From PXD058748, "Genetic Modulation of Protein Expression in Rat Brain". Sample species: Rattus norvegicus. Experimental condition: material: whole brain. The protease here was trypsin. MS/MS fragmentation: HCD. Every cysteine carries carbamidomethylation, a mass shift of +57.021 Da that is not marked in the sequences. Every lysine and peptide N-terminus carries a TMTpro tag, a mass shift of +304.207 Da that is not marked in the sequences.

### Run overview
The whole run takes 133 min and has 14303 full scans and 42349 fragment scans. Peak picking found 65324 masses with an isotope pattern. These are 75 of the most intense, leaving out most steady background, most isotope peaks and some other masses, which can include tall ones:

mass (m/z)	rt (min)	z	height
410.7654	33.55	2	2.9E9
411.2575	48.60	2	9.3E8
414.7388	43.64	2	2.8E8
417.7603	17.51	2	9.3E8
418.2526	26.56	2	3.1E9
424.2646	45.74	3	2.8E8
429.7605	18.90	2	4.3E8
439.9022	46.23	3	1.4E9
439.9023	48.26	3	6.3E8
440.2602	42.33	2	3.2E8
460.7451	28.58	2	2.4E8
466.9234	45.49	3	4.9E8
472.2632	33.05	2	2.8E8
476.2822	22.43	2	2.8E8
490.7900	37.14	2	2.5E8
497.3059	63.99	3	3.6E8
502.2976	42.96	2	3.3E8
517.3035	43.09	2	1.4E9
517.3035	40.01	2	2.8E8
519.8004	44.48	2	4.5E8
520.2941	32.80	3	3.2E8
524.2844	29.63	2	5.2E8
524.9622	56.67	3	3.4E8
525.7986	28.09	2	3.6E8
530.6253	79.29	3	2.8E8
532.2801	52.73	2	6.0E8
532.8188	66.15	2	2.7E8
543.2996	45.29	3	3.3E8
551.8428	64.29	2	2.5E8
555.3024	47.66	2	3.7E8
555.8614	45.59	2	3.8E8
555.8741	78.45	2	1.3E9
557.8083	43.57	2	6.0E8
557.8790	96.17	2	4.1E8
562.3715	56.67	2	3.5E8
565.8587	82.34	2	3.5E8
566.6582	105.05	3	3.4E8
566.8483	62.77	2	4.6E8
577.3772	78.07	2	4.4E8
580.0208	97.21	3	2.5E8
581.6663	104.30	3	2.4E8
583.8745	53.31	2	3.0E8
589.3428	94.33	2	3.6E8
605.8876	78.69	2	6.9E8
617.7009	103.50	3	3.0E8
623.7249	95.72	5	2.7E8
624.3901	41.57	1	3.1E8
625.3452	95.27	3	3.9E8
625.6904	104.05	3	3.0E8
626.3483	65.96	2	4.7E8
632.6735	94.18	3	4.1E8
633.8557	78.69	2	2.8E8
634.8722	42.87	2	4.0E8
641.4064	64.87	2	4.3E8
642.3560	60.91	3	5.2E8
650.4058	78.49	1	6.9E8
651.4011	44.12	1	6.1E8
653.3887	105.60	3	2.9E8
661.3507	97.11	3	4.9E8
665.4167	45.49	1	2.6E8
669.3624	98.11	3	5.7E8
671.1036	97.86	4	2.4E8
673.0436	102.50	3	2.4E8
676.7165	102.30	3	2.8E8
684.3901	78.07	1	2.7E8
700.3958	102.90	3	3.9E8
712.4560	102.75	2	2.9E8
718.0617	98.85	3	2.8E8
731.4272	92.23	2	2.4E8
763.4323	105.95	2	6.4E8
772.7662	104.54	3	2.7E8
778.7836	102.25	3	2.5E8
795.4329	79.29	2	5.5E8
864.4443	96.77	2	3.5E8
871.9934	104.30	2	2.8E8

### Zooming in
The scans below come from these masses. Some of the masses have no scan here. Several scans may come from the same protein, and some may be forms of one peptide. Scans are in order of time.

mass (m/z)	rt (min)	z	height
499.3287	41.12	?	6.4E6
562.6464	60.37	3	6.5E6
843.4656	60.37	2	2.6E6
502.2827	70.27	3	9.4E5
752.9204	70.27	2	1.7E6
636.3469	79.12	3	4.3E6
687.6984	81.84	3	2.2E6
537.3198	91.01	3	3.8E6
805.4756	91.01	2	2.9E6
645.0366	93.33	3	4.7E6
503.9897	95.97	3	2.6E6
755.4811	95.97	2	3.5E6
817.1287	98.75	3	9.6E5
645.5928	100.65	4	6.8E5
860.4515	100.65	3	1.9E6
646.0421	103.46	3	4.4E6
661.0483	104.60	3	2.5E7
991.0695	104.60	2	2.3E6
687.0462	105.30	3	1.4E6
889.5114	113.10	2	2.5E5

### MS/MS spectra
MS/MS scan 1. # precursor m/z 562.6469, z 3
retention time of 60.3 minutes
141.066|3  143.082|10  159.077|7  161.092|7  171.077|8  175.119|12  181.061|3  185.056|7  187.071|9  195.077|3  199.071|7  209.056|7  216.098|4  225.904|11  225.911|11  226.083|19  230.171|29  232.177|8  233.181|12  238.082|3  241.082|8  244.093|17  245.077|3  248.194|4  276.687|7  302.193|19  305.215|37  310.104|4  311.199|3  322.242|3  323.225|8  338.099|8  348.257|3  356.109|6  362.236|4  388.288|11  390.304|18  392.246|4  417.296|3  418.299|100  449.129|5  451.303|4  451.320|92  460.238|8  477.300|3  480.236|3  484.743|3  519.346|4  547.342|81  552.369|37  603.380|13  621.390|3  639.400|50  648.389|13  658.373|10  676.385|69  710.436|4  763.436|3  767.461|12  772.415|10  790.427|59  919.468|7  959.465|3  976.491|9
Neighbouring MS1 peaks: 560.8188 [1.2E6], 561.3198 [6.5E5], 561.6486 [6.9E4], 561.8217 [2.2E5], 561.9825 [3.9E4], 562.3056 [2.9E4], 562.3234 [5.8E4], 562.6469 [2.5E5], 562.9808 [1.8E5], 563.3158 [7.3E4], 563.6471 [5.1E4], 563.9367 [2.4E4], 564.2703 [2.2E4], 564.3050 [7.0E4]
Fragment ions: 451.320 [y1]; 552.369 [y2]; 276.687 [y2++]; 639.400 [y3]; 710.436 [y4]; 767.461 [y5]; 418.299 [b1]; 547.342 [b2]; 676.385 [b3]; 790.427 [b4]; 919.468 [b5]; 976.491 [b6]; 621.390 [y3-H2O]; 311.199 [y3-H2O++]; 658.373 [b3-H2O]; 772.415 [b4-H2O]; 959.465 [b6-NH3]; 390.304 [a1]; 519.346 [a2]; 648.389 [a3]; 141.066 [internal AS-H2O]; 159.077 [internal AS]; 187.071 [internal EG]; 216.098 [internal GAS]; 226.083 [internal EN-H2O]; 244.093 [internal EN]; 305.215 [tag ion]
Top candidate: LEENEGASTK
Est. probability: 99%
From: SUMO-activating enzyme subunit 2 (Uba2, B1WC32)

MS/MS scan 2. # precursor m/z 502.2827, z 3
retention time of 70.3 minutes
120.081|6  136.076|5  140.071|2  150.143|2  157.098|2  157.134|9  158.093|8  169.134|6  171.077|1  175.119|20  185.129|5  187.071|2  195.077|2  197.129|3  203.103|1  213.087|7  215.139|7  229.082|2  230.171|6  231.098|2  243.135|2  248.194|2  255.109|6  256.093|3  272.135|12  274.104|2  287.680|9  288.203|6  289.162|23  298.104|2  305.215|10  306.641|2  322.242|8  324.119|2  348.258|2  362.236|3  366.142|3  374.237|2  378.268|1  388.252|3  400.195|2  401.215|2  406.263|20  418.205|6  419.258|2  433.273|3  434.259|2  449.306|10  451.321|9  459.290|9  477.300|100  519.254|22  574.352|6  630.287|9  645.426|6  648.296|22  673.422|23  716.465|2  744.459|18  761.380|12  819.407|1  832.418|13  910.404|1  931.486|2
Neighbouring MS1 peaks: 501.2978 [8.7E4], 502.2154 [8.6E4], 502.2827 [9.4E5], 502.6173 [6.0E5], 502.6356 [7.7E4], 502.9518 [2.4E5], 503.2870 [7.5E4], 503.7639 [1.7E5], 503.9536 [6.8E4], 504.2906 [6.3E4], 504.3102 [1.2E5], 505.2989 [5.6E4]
Fragment ions: 175.119 [y1]; 289.162 [y2]; 418.205 [y3]; 519.254 [y4]; 648.296 [y5]; 761.380 [y6]; 832.418 [y7]; 931.486 [y8]; 406.263 [b1]; 477.300 [b2]; 574.352 [b3]; 673.422 [b4]; 744.459 [b5]; 158.093 [y1-NH3]; 272.135 [y2-NH3]; 400.195 [y3-H2O]; 630.287 [y5-H2O]; 459.290 [b2-H2O]; 378.268 [a1]; 449.306 [a2]; 645.426 [a4]; 716.465 [a5]; 157.134 [internal AL-CO]; 169.134 [internal PV-CO]; 185.129 [internal AL]; 197.129 [internal PV]; 203.103 [internal ET-CO]; 213.087 [internal ET-H2O]; 215.139 [internal LE-CO]; 231.098 [internal ET]; 243.135 [internal LE]; 305.215 [tag ion]
Top candidate: TAPVALETENR
Est. probability: 99%
From: Synaptotagmin-like protein 2 (Sytl2, A0A8I6AM63)

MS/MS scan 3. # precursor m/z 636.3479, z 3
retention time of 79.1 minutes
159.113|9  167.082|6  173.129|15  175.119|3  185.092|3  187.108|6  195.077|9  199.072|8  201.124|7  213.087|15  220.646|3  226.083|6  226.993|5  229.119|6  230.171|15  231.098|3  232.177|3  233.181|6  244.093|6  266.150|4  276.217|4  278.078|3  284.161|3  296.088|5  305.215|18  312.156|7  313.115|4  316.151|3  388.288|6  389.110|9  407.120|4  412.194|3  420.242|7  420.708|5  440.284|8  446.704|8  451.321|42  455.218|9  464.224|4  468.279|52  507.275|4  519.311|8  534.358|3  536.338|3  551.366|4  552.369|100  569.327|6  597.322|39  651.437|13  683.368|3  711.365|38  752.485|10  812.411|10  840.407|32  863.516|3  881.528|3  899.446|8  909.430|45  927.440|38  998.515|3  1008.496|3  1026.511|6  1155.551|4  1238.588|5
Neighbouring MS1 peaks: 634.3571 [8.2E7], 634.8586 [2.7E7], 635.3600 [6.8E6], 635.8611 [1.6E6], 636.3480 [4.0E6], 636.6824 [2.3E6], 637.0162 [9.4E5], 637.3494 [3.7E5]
Fragment ions: 451.321 [y1]; 552.369 [y2]; 651.437 [y3]; 752.485 [y4]; 881.528 [y5]; 468.279 [b1]; 597.322 [b2]; 711.365 [b3]; 840.407 [b4]; 927.440 [b5]; 1026.511 [b6]; 1155.551 [b7]; 534.358 [y2-H2O]; 863.516 [y5-H2O]; 909.430 [b5-H2O]; 1008.496 [b6-H2O]; 1238.588 [b8-H2O]; 440.284 [a1]; 569.327 [a2]; 683.368 [a3]; 812.411 [a4]; 899.446 [a5]; 998.515 [a6]; 159.113 [internal SV-CO]; 173.129 [internal TV-CO]; 187.108 [internal SV]; 201.124 [internal TV]; 213.087 [internal ET-H2O]; 226.083 [internal EN-H2O]; 229.119 [internal VE]; 231.098 [internal ET]; 244.093 [internal EN]; 316.151 [internal ESV]; 305.215 [tag ion]
Top candidate: YENESVETVTK
Est. probability: 99%
From: RCG34143 (Krt222, A6HIX3)

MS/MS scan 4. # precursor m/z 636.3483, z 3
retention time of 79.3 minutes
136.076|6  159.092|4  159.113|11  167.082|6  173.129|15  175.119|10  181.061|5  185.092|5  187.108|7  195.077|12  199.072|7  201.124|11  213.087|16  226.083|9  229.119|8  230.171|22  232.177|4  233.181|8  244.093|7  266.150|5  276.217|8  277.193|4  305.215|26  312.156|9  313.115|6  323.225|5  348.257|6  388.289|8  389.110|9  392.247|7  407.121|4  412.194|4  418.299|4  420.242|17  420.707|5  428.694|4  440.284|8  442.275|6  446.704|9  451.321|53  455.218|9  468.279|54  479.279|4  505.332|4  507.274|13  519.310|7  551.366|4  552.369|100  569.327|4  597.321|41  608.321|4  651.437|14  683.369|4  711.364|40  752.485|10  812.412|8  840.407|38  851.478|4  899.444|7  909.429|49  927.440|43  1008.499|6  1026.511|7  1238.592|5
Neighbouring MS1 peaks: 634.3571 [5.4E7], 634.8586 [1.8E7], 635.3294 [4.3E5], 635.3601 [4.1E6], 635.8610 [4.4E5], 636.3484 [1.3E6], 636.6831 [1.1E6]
The same precursor as scan 3 and at about the same time. The peaks in common include scan 3's b3, b4, b5, b6, y1, y2, y3 and y4.
Fragment ions: 451.321 [y1]; 552.369 [y2]; 651.437 [y3]; 752.485 [y4]; 468.279 [b1]; 597.321 [b2]; 711.364 [b3]; 840.407 [b4]; 927.440 [b5]; 1026.511 [b6]; 909.429 [b5-H2O]; 1008.499 [b6-H2O]; 1238.592 [b8-H2O]; 440.284 [a1]; 569.327 [a2]; 683.369 [a3]; 812.412 [a4]; 899.444 [a5]; 159.113 [internal SV-CO]; 173.129 [internal TV-CO]; 187.108 [internal SV]; 201.124 [internal TV]; 226.083 [internal EN-H2O]; 229.119 [internal VE]; 244.093 [internal EN]; 136.076 [imm Y]; 305.215 [tag ion]
Top candidate: YENESVETVTK
Est. probability: 99%
From: RCG34143 (Krt222, A6HIX3)

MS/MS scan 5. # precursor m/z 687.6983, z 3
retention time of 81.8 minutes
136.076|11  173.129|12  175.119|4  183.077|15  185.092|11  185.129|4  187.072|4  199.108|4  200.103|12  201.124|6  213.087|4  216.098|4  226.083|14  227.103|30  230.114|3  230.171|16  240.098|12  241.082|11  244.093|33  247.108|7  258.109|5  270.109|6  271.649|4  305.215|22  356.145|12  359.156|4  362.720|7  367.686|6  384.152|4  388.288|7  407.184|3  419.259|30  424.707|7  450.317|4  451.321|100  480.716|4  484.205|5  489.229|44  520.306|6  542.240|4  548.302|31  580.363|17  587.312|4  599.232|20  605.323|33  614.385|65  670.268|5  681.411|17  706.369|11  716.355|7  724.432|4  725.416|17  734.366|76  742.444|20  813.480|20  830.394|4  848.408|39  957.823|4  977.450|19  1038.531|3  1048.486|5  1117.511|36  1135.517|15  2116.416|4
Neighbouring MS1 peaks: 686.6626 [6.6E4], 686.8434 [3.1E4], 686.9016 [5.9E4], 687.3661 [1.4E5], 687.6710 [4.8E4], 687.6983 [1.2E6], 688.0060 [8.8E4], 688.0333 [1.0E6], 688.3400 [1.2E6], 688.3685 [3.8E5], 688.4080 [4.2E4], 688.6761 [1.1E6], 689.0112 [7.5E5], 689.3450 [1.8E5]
Fragment ions: 451.321 [y1]; 614.385 [y2]; 742.444 [y3]; 813.480 [y4]; 419.259 [b1]; 548.302 [b2]; 605.323 [b3]; 734.366 [b4]; 848.408 [b5]; 977.450 [b6]; 1048.486 [b7]; 1135.517 [b8]; 724.432 [y3-H2O]; 725.416 [y3-NH3]; 587.312 [b3-H2O]; 716.355 [b4-H2O]; 830.394 [b5-H2O]; 1117.511 [b8-H2O]; 520.306 [a2]; 706.369 [a4]; 173.129 [internal SL-CO]; 185.129 [internal LA]; 187.072 [internal EG]; 200.103 [internal AQ]; 201.124 [internal SL]; 216.098 [internal EN-CO]; 226.083 [internal EN-H2O]; 244.093 [internal EN]; 136.076 [imm Y]; 305.215 [tag ion]
Top candidate: NEGENEASLAQYK
Est. probability: 99%
From: Mitochondrial ribosomal protein S35 (Predicted) (Mrps35, A6IN39)

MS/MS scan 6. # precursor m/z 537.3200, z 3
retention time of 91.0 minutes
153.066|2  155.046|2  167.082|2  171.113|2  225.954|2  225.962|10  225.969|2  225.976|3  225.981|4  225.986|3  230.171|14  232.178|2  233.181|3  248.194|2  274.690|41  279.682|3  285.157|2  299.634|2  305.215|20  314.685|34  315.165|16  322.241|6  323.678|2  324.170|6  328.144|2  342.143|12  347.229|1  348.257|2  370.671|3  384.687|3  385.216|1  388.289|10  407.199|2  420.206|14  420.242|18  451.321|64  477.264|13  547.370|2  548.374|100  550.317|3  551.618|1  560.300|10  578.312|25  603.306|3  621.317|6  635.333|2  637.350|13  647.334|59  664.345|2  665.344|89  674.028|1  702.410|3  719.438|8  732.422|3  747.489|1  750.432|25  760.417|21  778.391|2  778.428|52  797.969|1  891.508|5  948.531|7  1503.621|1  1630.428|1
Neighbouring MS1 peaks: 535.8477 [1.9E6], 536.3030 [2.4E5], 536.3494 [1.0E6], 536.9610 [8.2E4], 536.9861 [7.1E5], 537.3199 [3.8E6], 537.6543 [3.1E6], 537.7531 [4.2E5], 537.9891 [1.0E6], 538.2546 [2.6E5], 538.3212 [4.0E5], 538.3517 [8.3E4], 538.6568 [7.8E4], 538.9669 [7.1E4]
Fragment ions: 451.321 [y1]; 548.374 [y2]; 274.690 [y2++]; 719.438 [y4]; 420.242 [b1]; 477.264 [b2]; 578.312 [b3]; 665.344 [b4]; 778.428 [b5]; 891.508 [b6]; 948.531 [b7]; 702.410 [y4-NH3]; 560.300 [b3-H2O]; 647.334 [b4-H2O]; 760.417 [b5-H2O]; 550.317 [a3]; 637.350 [a4]; 750.432 [a5]; 171.113 [internal LG]; 285.157 [internal LGN]; 305.215 [tag ion]
Top candidate: DGTSLLGNPK
Est. probability: 99%
From: Junctional adhesion molecule B (Jam2, Q3MHC0)

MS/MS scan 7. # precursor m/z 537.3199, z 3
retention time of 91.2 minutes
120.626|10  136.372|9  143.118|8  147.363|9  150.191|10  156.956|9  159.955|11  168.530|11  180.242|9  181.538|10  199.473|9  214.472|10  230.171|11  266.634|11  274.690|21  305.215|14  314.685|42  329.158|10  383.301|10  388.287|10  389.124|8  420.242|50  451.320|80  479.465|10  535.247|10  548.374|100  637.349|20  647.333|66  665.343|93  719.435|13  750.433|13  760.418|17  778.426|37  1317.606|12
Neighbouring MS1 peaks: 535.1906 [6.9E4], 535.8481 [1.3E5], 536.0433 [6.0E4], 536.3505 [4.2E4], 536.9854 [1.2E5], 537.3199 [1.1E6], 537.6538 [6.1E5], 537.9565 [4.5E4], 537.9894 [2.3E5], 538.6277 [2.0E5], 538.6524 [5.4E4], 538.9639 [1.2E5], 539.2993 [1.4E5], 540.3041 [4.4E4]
The same precursor as scan 6 and at about the same time. The peaks in common include scan 6's b1, b4, b5, y1, y2, y2++ and y4.
Fragment ions: 451.320 [y1]; 548.374 [y2]; 274.690 [y2++]; 719.435 [y4]; 420.242 [b1]; 665.343 [b4]; 778.426 [b5]; 647.333 [b4-H2O]; 760.418 [b5-H2O]; 637.349 [a4]; 750.433 [a5]; 305.215 [tag ion]
Top candidate: DGTSLLGNPK
Est. probability: 99%
From: Junctional adhesion molecule B (Jam2, Q3MHC0)

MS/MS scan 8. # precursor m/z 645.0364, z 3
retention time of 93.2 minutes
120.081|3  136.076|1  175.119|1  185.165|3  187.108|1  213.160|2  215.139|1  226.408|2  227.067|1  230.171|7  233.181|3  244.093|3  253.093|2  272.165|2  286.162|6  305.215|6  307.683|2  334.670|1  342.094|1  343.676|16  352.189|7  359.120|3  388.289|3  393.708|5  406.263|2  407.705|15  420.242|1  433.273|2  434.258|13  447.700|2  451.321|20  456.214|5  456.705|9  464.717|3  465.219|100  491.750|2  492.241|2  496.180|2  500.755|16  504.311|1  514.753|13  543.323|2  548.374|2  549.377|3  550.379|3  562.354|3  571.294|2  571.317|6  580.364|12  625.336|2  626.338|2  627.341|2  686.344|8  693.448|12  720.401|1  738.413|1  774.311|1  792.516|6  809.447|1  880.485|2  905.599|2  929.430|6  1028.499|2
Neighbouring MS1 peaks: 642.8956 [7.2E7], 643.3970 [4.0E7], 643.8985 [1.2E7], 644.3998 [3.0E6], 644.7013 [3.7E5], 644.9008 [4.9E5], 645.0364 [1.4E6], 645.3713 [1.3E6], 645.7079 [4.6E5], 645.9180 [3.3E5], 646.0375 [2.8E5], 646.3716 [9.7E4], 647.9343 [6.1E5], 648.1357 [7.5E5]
Fragment ions: 451.321 [y1]; 580.364 [y2]; 693.448 [y3]; 792.516 [y4]; 905.599 [y5]; 434.258 [b1]; 571.317 [b2]; 286.162 [b2++]; 686.344 [b3]; 343.676 [b3++]; 407.705 [b4++]; 929.430 [b5]; 465.219 [b5++]; 1028.499 [b6]; 514.753 [b6++]; 571.294 [b7++]; 562.354 [y2-H2O]; 334.670 [b3-H2O++]; 456.214 [b5-H2O++]; 456.705 [b5-NH3++]; 406.263 [a1]; 543.323 [a2]; 185.165 [internal VL-CO]; 213.160 [internal VL]; 244.093 [internal DQ]; 253.093 [internal HD]; 359.120 [internal DQD]; 496.180 [internal HDQD]; 305.215 [tag ion]
Top candidate: EHDQDVLVLEK
Est. probability: 99%
From: Rap guanine nucleotide exchange factor 4 (Rapgef4, D3KR63)

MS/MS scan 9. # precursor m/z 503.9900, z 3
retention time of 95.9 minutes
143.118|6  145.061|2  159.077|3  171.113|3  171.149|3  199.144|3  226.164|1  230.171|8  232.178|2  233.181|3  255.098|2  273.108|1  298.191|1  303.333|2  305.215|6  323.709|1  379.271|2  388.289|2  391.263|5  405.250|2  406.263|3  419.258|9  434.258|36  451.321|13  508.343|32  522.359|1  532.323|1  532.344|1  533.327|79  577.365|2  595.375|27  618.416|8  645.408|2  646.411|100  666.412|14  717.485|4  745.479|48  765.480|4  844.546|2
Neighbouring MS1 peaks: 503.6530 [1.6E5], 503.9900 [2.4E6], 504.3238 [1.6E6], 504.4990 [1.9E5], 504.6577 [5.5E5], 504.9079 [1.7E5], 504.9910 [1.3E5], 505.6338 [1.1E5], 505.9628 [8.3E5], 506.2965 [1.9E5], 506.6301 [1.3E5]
Fragment ions: 451.321 [y1]; 226.164 [y1++]; 508.343 [y2]; 595.375 [y3]; 298.191 [y3++]; 666.412 [y4]; 765.480 [y5]; 434.258 [b1]; 533.327 [b2]; 646.411 [b3]; 745.479 [b4]; 844.546 [b5]; 577.365 [y3-H2O]; 406.263 [a1]; 618.416 [a3]; 717.485 [a4]; 143.118 [internal VA-CO]; 145.061 [internal SG]; 159.077 [internal AS]; 171.113 [internal VA]; 171.149 [internal VV-CO]; 199.144 [internal VV]; 305.215 [tag ion]
Top candidate: EVIVVASGK
Est. probability: 99%
From: NUBP iron-sulfur cluster assembly factor like (Nubpl, A0A8I6ARC8)

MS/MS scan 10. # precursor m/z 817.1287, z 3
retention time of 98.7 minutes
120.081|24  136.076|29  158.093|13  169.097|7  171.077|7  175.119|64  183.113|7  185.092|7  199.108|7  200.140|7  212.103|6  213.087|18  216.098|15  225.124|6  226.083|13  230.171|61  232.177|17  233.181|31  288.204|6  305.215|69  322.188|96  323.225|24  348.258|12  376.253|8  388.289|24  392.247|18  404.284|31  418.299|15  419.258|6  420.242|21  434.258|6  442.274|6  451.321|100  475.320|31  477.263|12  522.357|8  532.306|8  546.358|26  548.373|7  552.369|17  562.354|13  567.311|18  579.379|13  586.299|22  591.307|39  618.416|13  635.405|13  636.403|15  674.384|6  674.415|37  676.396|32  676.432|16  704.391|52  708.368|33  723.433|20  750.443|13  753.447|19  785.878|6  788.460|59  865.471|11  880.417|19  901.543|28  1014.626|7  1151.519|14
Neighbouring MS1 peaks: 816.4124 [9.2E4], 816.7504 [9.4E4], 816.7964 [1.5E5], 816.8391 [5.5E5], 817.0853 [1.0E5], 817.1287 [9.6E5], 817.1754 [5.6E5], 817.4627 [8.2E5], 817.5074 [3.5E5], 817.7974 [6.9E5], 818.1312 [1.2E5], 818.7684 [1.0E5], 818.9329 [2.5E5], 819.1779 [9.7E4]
Fragment ions: 451.321 [y1]; 579.379 [y2]; 636.403 [y3]; 750.443 [y4]; 865.471 [y5]; 404.284 [b1]; 475.320 [b2]; 546.358 [b3]; 674.415 [b4]; 788.460 [b5]; 901.543 [b6]; 1014.626 [b7]; 562.354 [y2-NH3]; 305.215 [tag ion]
Top candidate: VAAQNLIQNTNIDNGQK
Est. probability: 99%
From: Mediator of RNA polymerase II transcription subunit 29 (Med29, A6J9I8)

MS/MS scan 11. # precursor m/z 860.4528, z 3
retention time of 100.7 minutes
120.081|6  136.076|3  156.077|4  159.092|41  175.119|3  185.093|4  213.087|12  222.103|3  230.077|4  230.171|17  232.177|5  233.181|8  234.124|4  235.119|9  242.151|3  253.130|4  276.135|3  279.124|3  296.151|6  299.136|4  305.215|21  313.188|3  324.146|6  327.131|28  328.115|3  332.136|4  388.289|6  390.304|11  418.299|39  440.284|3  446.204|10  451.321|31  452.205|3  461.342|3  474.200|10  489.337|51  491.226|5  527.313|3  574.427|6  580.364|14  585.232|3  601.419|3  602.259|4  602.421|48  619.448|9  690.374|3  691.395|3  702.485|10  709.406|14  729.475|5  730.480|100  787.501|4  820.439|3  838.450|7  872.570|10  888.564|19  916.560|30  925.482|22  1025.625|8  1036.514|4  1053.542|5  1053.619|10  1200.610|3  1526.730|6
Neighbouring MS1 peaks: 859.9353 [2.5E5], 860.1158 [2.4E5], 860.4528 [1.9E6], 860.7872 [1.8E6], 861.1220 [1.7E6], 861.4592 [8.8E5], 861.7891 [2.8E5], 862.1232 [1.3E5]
Fragment ions: 451.321 [y1]; 580.364 [y2]; 709.406 [y3]; 838.450 [y4]; 925.482 [y5]; 1053.542 [y6]; 1200.610 [y7]; 1526.730 [y10]; 418.299 [b1]; 489.337 [b2]; 602.421 [b3]; 730.480 [b4]; 916.560 [b5]; 1053.619 [b6]; 527.313 [b6++]; 690.374 [b9++]; 691.395 [y3-H2O]; 820.439 [y4-H2O]; 1036.514 [y6-NH3]; 390.304 [a1]; 461.342 [a2]; 574.427 [a3]; 702.485 [a4]; 888.564 [a5]; 1025.625 [a6]; 185.093 [internal PD-CO]; 213.087 [internal PD]; 230.077 [internal DN]; 235.119 [internal HP]; 242.151 [internal LQ]; 276.135 [internal FQ]; 296.151 [internal WH-CO]; 313.188 [internal ALQ]; 324.146 [internal WH]; 327.131 [internal PDN]; 452.205 [internal QWH]; 474.200 [internal PDNF]; 602.259 [internal PDNFQ]; 120.081 [imm F]; 159.092 [imm W]; 305.215 [tag ion]
Top candidate: LALQWHPDNFQSEEEK
Est. probability: 99%
From: DnaJ homolog subfamily C member 3 (Dnajc3, Q9R0T3)

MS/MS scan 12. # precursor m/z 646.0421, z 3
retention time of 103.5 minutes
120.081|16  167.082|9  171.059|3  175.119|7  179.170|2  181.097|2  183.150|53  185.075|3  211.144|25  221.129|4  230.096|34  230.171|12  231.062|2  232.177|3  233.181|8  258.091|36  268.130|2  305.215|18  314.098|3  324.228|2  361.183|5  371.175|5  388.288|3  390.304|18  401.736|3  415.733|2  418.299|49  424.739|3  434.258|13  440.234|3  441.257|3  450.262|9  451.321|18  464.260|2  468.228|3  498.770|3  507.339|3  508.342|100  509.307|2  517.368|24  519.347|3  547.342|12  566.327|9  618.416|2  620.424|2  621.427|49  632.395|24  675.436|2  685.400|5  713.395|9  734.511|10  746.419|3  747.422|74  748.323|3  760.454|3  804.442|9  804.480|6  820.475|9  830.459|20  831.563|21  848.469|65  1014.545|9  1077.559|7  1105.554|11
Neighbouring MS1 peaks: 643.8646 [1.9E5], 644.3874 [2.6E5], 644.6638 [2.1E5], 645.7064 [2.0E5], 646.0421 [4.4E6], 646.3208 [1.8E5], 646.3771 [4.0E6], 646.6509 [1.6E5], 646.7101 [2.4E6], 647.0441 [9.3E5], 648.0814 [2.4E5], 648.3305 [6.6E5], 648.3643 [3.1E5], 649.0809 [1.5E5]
Fragment ions: 451.321 [y1]; 508.342 [y2]; 621.427 [y3]; 734.511 [y4]; 831.563 [y5]; 418.299 [b1]; 517.368 [b2]; 632.395 [b3]; 747.422 [b4]; 848.469 [b5]; 1105.554 [b7]; 830.459 [b5-H2O]; 390.304 [a1]; 820.475 [a5]; 1077.559 [a7]; 183.150 [internal PL-CO]; 211.144 [internal PL]; 230.096 [internal PC-CO]; 231.062 [internal DD]; 258.091 [internal PC]; 324.228 [internal PLL]; 371.175 [internal CPL]; 468.228 [internal PCPL]; 305.215 [tag ion]
Top candidate: IVDDTPCPLLGK
Est. probability: 99%
From: Choline transporter-like protein 2 (Slc44a2, B4F795)
Further peaks fit a co-eluting peptide: GFGFVTFENSADADR, 3+, precursor 646.32. Ions: 175.119 [y1]; 361.183 [y3]; 509.307 [b2]; 566.327 [b3]; 713.395 [b4]; 748.323 [y7]

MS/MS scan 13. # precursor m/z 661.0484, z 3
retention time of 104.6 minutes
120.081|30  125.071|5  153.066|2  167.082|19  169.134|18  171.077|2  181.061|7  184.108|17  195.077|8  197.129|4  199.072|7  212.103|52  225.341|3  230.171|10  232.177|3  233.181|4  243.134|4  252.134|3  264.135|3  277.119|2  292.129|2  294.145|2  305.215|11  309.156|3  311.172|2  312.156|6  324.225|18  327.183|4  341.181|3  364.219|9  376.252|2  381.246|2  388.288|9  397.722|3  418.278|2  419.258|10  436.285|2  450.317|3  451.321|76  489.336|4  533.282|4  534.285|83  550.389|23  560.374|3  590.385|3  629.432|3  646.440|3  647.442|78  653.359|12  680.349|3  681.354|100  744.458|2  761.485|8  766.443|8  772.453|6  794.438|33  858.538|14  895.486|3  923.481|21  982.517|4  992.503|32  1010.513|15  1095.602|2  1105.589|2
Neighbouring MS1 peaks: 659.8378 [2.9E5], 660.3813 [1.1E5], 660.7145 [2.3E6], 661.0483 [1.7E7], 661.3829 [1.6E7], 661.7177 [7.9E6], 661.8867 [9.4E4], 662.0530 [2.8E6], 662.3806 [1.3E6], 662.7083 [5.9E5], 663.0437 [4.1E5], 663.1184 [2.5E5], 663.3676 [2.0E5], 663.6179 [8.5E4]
Fragment ions: 451.321 [y1]; 550.389 [y2]; 647.442 [y3]; 324.225 [y3++]; 761.485 [y4]; 381.246 [y4++]; 858.538 [y5]; 419.258 [b1]; 534.285 [b2]; 681.354 [b3]; 794.438 [b4]; 923.481 [b5]; 1010.513 [b6]; 629.432 [y3-H2O]; 744.458 [y4-NH3]; 992.503 [b6-H2O]; 1105.589 [b7-H2O]; 653.359 [a3]; 766.443 [a4]; 895.486 [a5]; 982.517 [a6]; 169.134 [internal PV-CO]; 184.108 [internal PN-CO]; 197.129 [internal PV]; 212.103 [internal PN]; 243.134 [internal IE]; 309.156 [internal PNP]; 311.172 [internal NPV]; 120.081 [imm F]; 305.215 [tag ion]
Top candidate: NDFIESLPNPVK
Est. probability: 99%
From: Nucleosome assembly protein 1-like 5 (Nap1l5, Q5PPG6)

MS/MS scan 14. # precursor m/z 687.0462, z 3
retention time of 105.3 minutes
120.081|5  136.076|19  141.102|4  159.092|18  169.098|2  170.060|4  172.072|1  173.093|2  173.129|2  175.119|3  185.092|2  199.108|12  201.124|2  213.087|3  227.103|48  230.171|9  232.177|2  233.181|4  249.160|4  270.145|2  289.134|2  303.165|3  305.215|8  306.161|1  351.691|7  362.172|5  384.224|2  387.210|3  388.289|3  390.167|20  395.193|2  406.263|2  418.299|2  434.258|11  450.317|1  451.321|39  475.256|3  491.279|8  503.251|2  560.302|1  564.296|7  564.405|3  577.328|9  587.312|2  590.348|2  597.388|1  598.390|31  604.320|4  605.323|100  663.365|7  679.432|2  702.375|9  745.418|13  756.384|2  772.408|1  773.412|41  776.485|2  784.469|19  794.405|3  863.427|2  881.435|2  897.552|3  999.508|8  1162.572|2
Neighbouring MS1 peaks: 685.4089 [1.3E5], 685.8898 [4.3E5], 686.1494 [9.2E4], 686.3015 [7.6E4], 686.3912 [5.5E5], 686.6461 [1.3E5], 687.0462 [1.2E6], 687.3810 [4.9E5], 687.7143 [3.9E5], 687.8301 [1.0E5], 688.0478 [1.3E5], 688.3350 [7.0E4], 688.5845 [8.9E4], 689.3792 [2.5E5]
Fragment ions: 451.321 [y1]; 598.390 [y2]; 784.469 [y3]; 897.552 [y4]; 434.258 [b1]; 491.279 [b2]; 605.323 [b3]; 702.375 [b4]; 773.412 [b5]; 999.508 [b7]; 1162.572 [b8]; 384.224 [y3-NH3++]; 587.312 [b3-H2O]; 756.384 [b5-NH3]; 406.263 [a1]; 577.328 [a3]; 745.418 [a5]; 141.102 [internal PA-CO]; 169.098 [internal PA]; 172.072 [internal GN]; 199.108 [internal PE-CO]; 227.103 [internal PE]; 390.167 [internal PEY]; 395.193 [internal PAPE]; 503.251 [internal PEYI]; 120.081 [imm F]; 136.076 [imm Y]; 159.092 [imm W]; 305.215 [tag ion]
Top candidate: EGNPAPEYIWFK
Est. probability: 99%
From: Junctional adhesion molecule B (Jam2, Q3MHC0)

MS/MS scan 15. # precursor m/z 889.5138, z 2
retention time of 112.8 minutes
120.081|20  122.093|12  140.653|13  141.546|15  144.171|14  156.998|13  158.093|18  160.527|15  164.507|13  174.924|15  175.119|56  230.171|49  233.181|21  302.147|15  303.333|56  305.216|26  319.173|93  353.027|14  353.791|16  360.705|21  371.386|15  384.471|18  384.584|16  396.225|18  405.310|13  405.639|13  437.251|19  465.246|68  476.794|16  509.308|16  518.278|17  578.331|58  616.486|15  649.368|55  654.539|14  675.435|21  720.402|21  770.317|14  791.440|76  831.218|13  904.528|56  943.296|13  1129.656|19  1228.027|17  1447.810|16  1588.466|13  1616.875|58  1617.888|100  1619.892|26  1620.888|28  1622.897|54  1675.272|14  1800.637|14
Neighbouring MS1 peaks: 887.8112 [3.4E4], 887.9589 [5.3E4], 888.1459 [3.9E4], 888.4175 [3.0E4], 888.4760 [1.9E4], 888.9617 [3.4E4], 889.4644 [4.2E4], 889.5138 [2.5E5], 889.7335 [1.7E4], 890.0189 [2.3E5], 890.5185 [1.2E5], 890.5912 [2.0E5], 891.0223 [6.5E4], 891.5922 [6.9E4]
Fragment ions: 175.119 [y1]; 319.173 [y3]; 1129.656 [y11]; 465.246 [b1]; 578.331 [b2]; 649.368 [b3]; 720.402 [b4]; 791.440 [b5]; 904.528 [b6]; 158.093 [y1-NH3]; 302.147 [y3-NH3]; 437.251 [a1]; 305.216 [tag ion]
Top candidate: CLAAALIVLTESGR
Est. probability: 99%
From: Pyruvate kinase PKM (Pkm, P11980)

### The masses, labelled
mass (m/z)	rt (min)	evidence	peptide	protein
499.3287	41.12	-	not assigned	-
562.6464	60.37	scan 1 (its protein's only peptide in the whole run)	LEENEGASTK	Uba2 (rests on one peptide)
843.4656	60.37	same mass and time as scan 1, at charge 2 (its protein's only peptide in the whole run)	LEENEGASTK	Uba2 (rests on one peptide)
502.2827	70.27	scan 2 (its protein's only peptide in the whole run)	TAPVALETENR	Sytl2 (rests on one peptide)
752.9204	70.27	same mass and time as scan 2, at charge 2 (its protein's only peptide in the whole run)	TAPVALETENR	Sytl2 (rests on one peptide)
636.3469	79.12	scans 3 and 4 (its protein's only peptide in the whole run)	YENESVETVTK	Krt222 (rests on one peptide)
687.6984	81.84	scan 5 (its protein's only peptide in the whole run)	NEGENEASLAQYK	Mrps35 (rests on one peptide)
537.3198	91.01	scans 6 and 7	DGTSLLGNPK	Jam2
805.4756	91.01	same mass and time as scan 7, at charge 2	DGTSLLGNPK	Jam2
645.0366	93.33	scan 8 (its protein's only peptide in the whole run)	EHDQDVLVLEK	Rapgef4 (rests on one peptide)
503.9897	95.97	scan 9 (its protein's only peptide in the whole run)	EVIVVASGK	Nubpl (rests on one peptide)
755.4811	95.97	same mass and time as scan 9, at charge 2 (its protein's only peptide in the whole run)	EVIVVASGK	Nubpl (rests on one peptide)
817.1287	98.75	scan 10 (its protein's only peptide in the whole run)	VAAQNLIQNTNIDNGQK	Med29 (rests on one peptide)
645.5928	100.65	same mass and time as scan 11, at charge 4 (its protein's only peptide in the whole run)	LALQWHPDNFQSEEEK	Dnajc3 (rests on one peptide)
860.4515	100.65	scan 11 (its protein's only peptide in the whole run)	LALQWHPDNFQSEEEK	Dnajc3 (rests on one peptide)
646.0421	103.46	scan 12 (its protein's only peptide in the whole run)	IVDDTPCPLLGK	Slc44a2 (rests on one peptide)
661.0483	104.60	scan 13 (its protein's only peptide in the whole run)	NDFIESLPNPVK	Nap1l5 (rests on one peptide)
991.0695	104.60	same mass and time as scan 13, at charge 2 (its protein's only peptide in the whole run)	NDFIESLPNPVK	Nap1l5 (rests on one peptide)
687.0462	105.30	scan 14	EGNPAPEYIWFK	Jam2
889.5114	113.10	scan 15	CLAAALIVLTESGR	Pkm

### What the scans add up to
- Scans 6, 7 and 14: 2 peptides of Junctional adhesion molecule B (Jam2, Q3MHC0). These scans cover residues 160-181 of its 298 residues.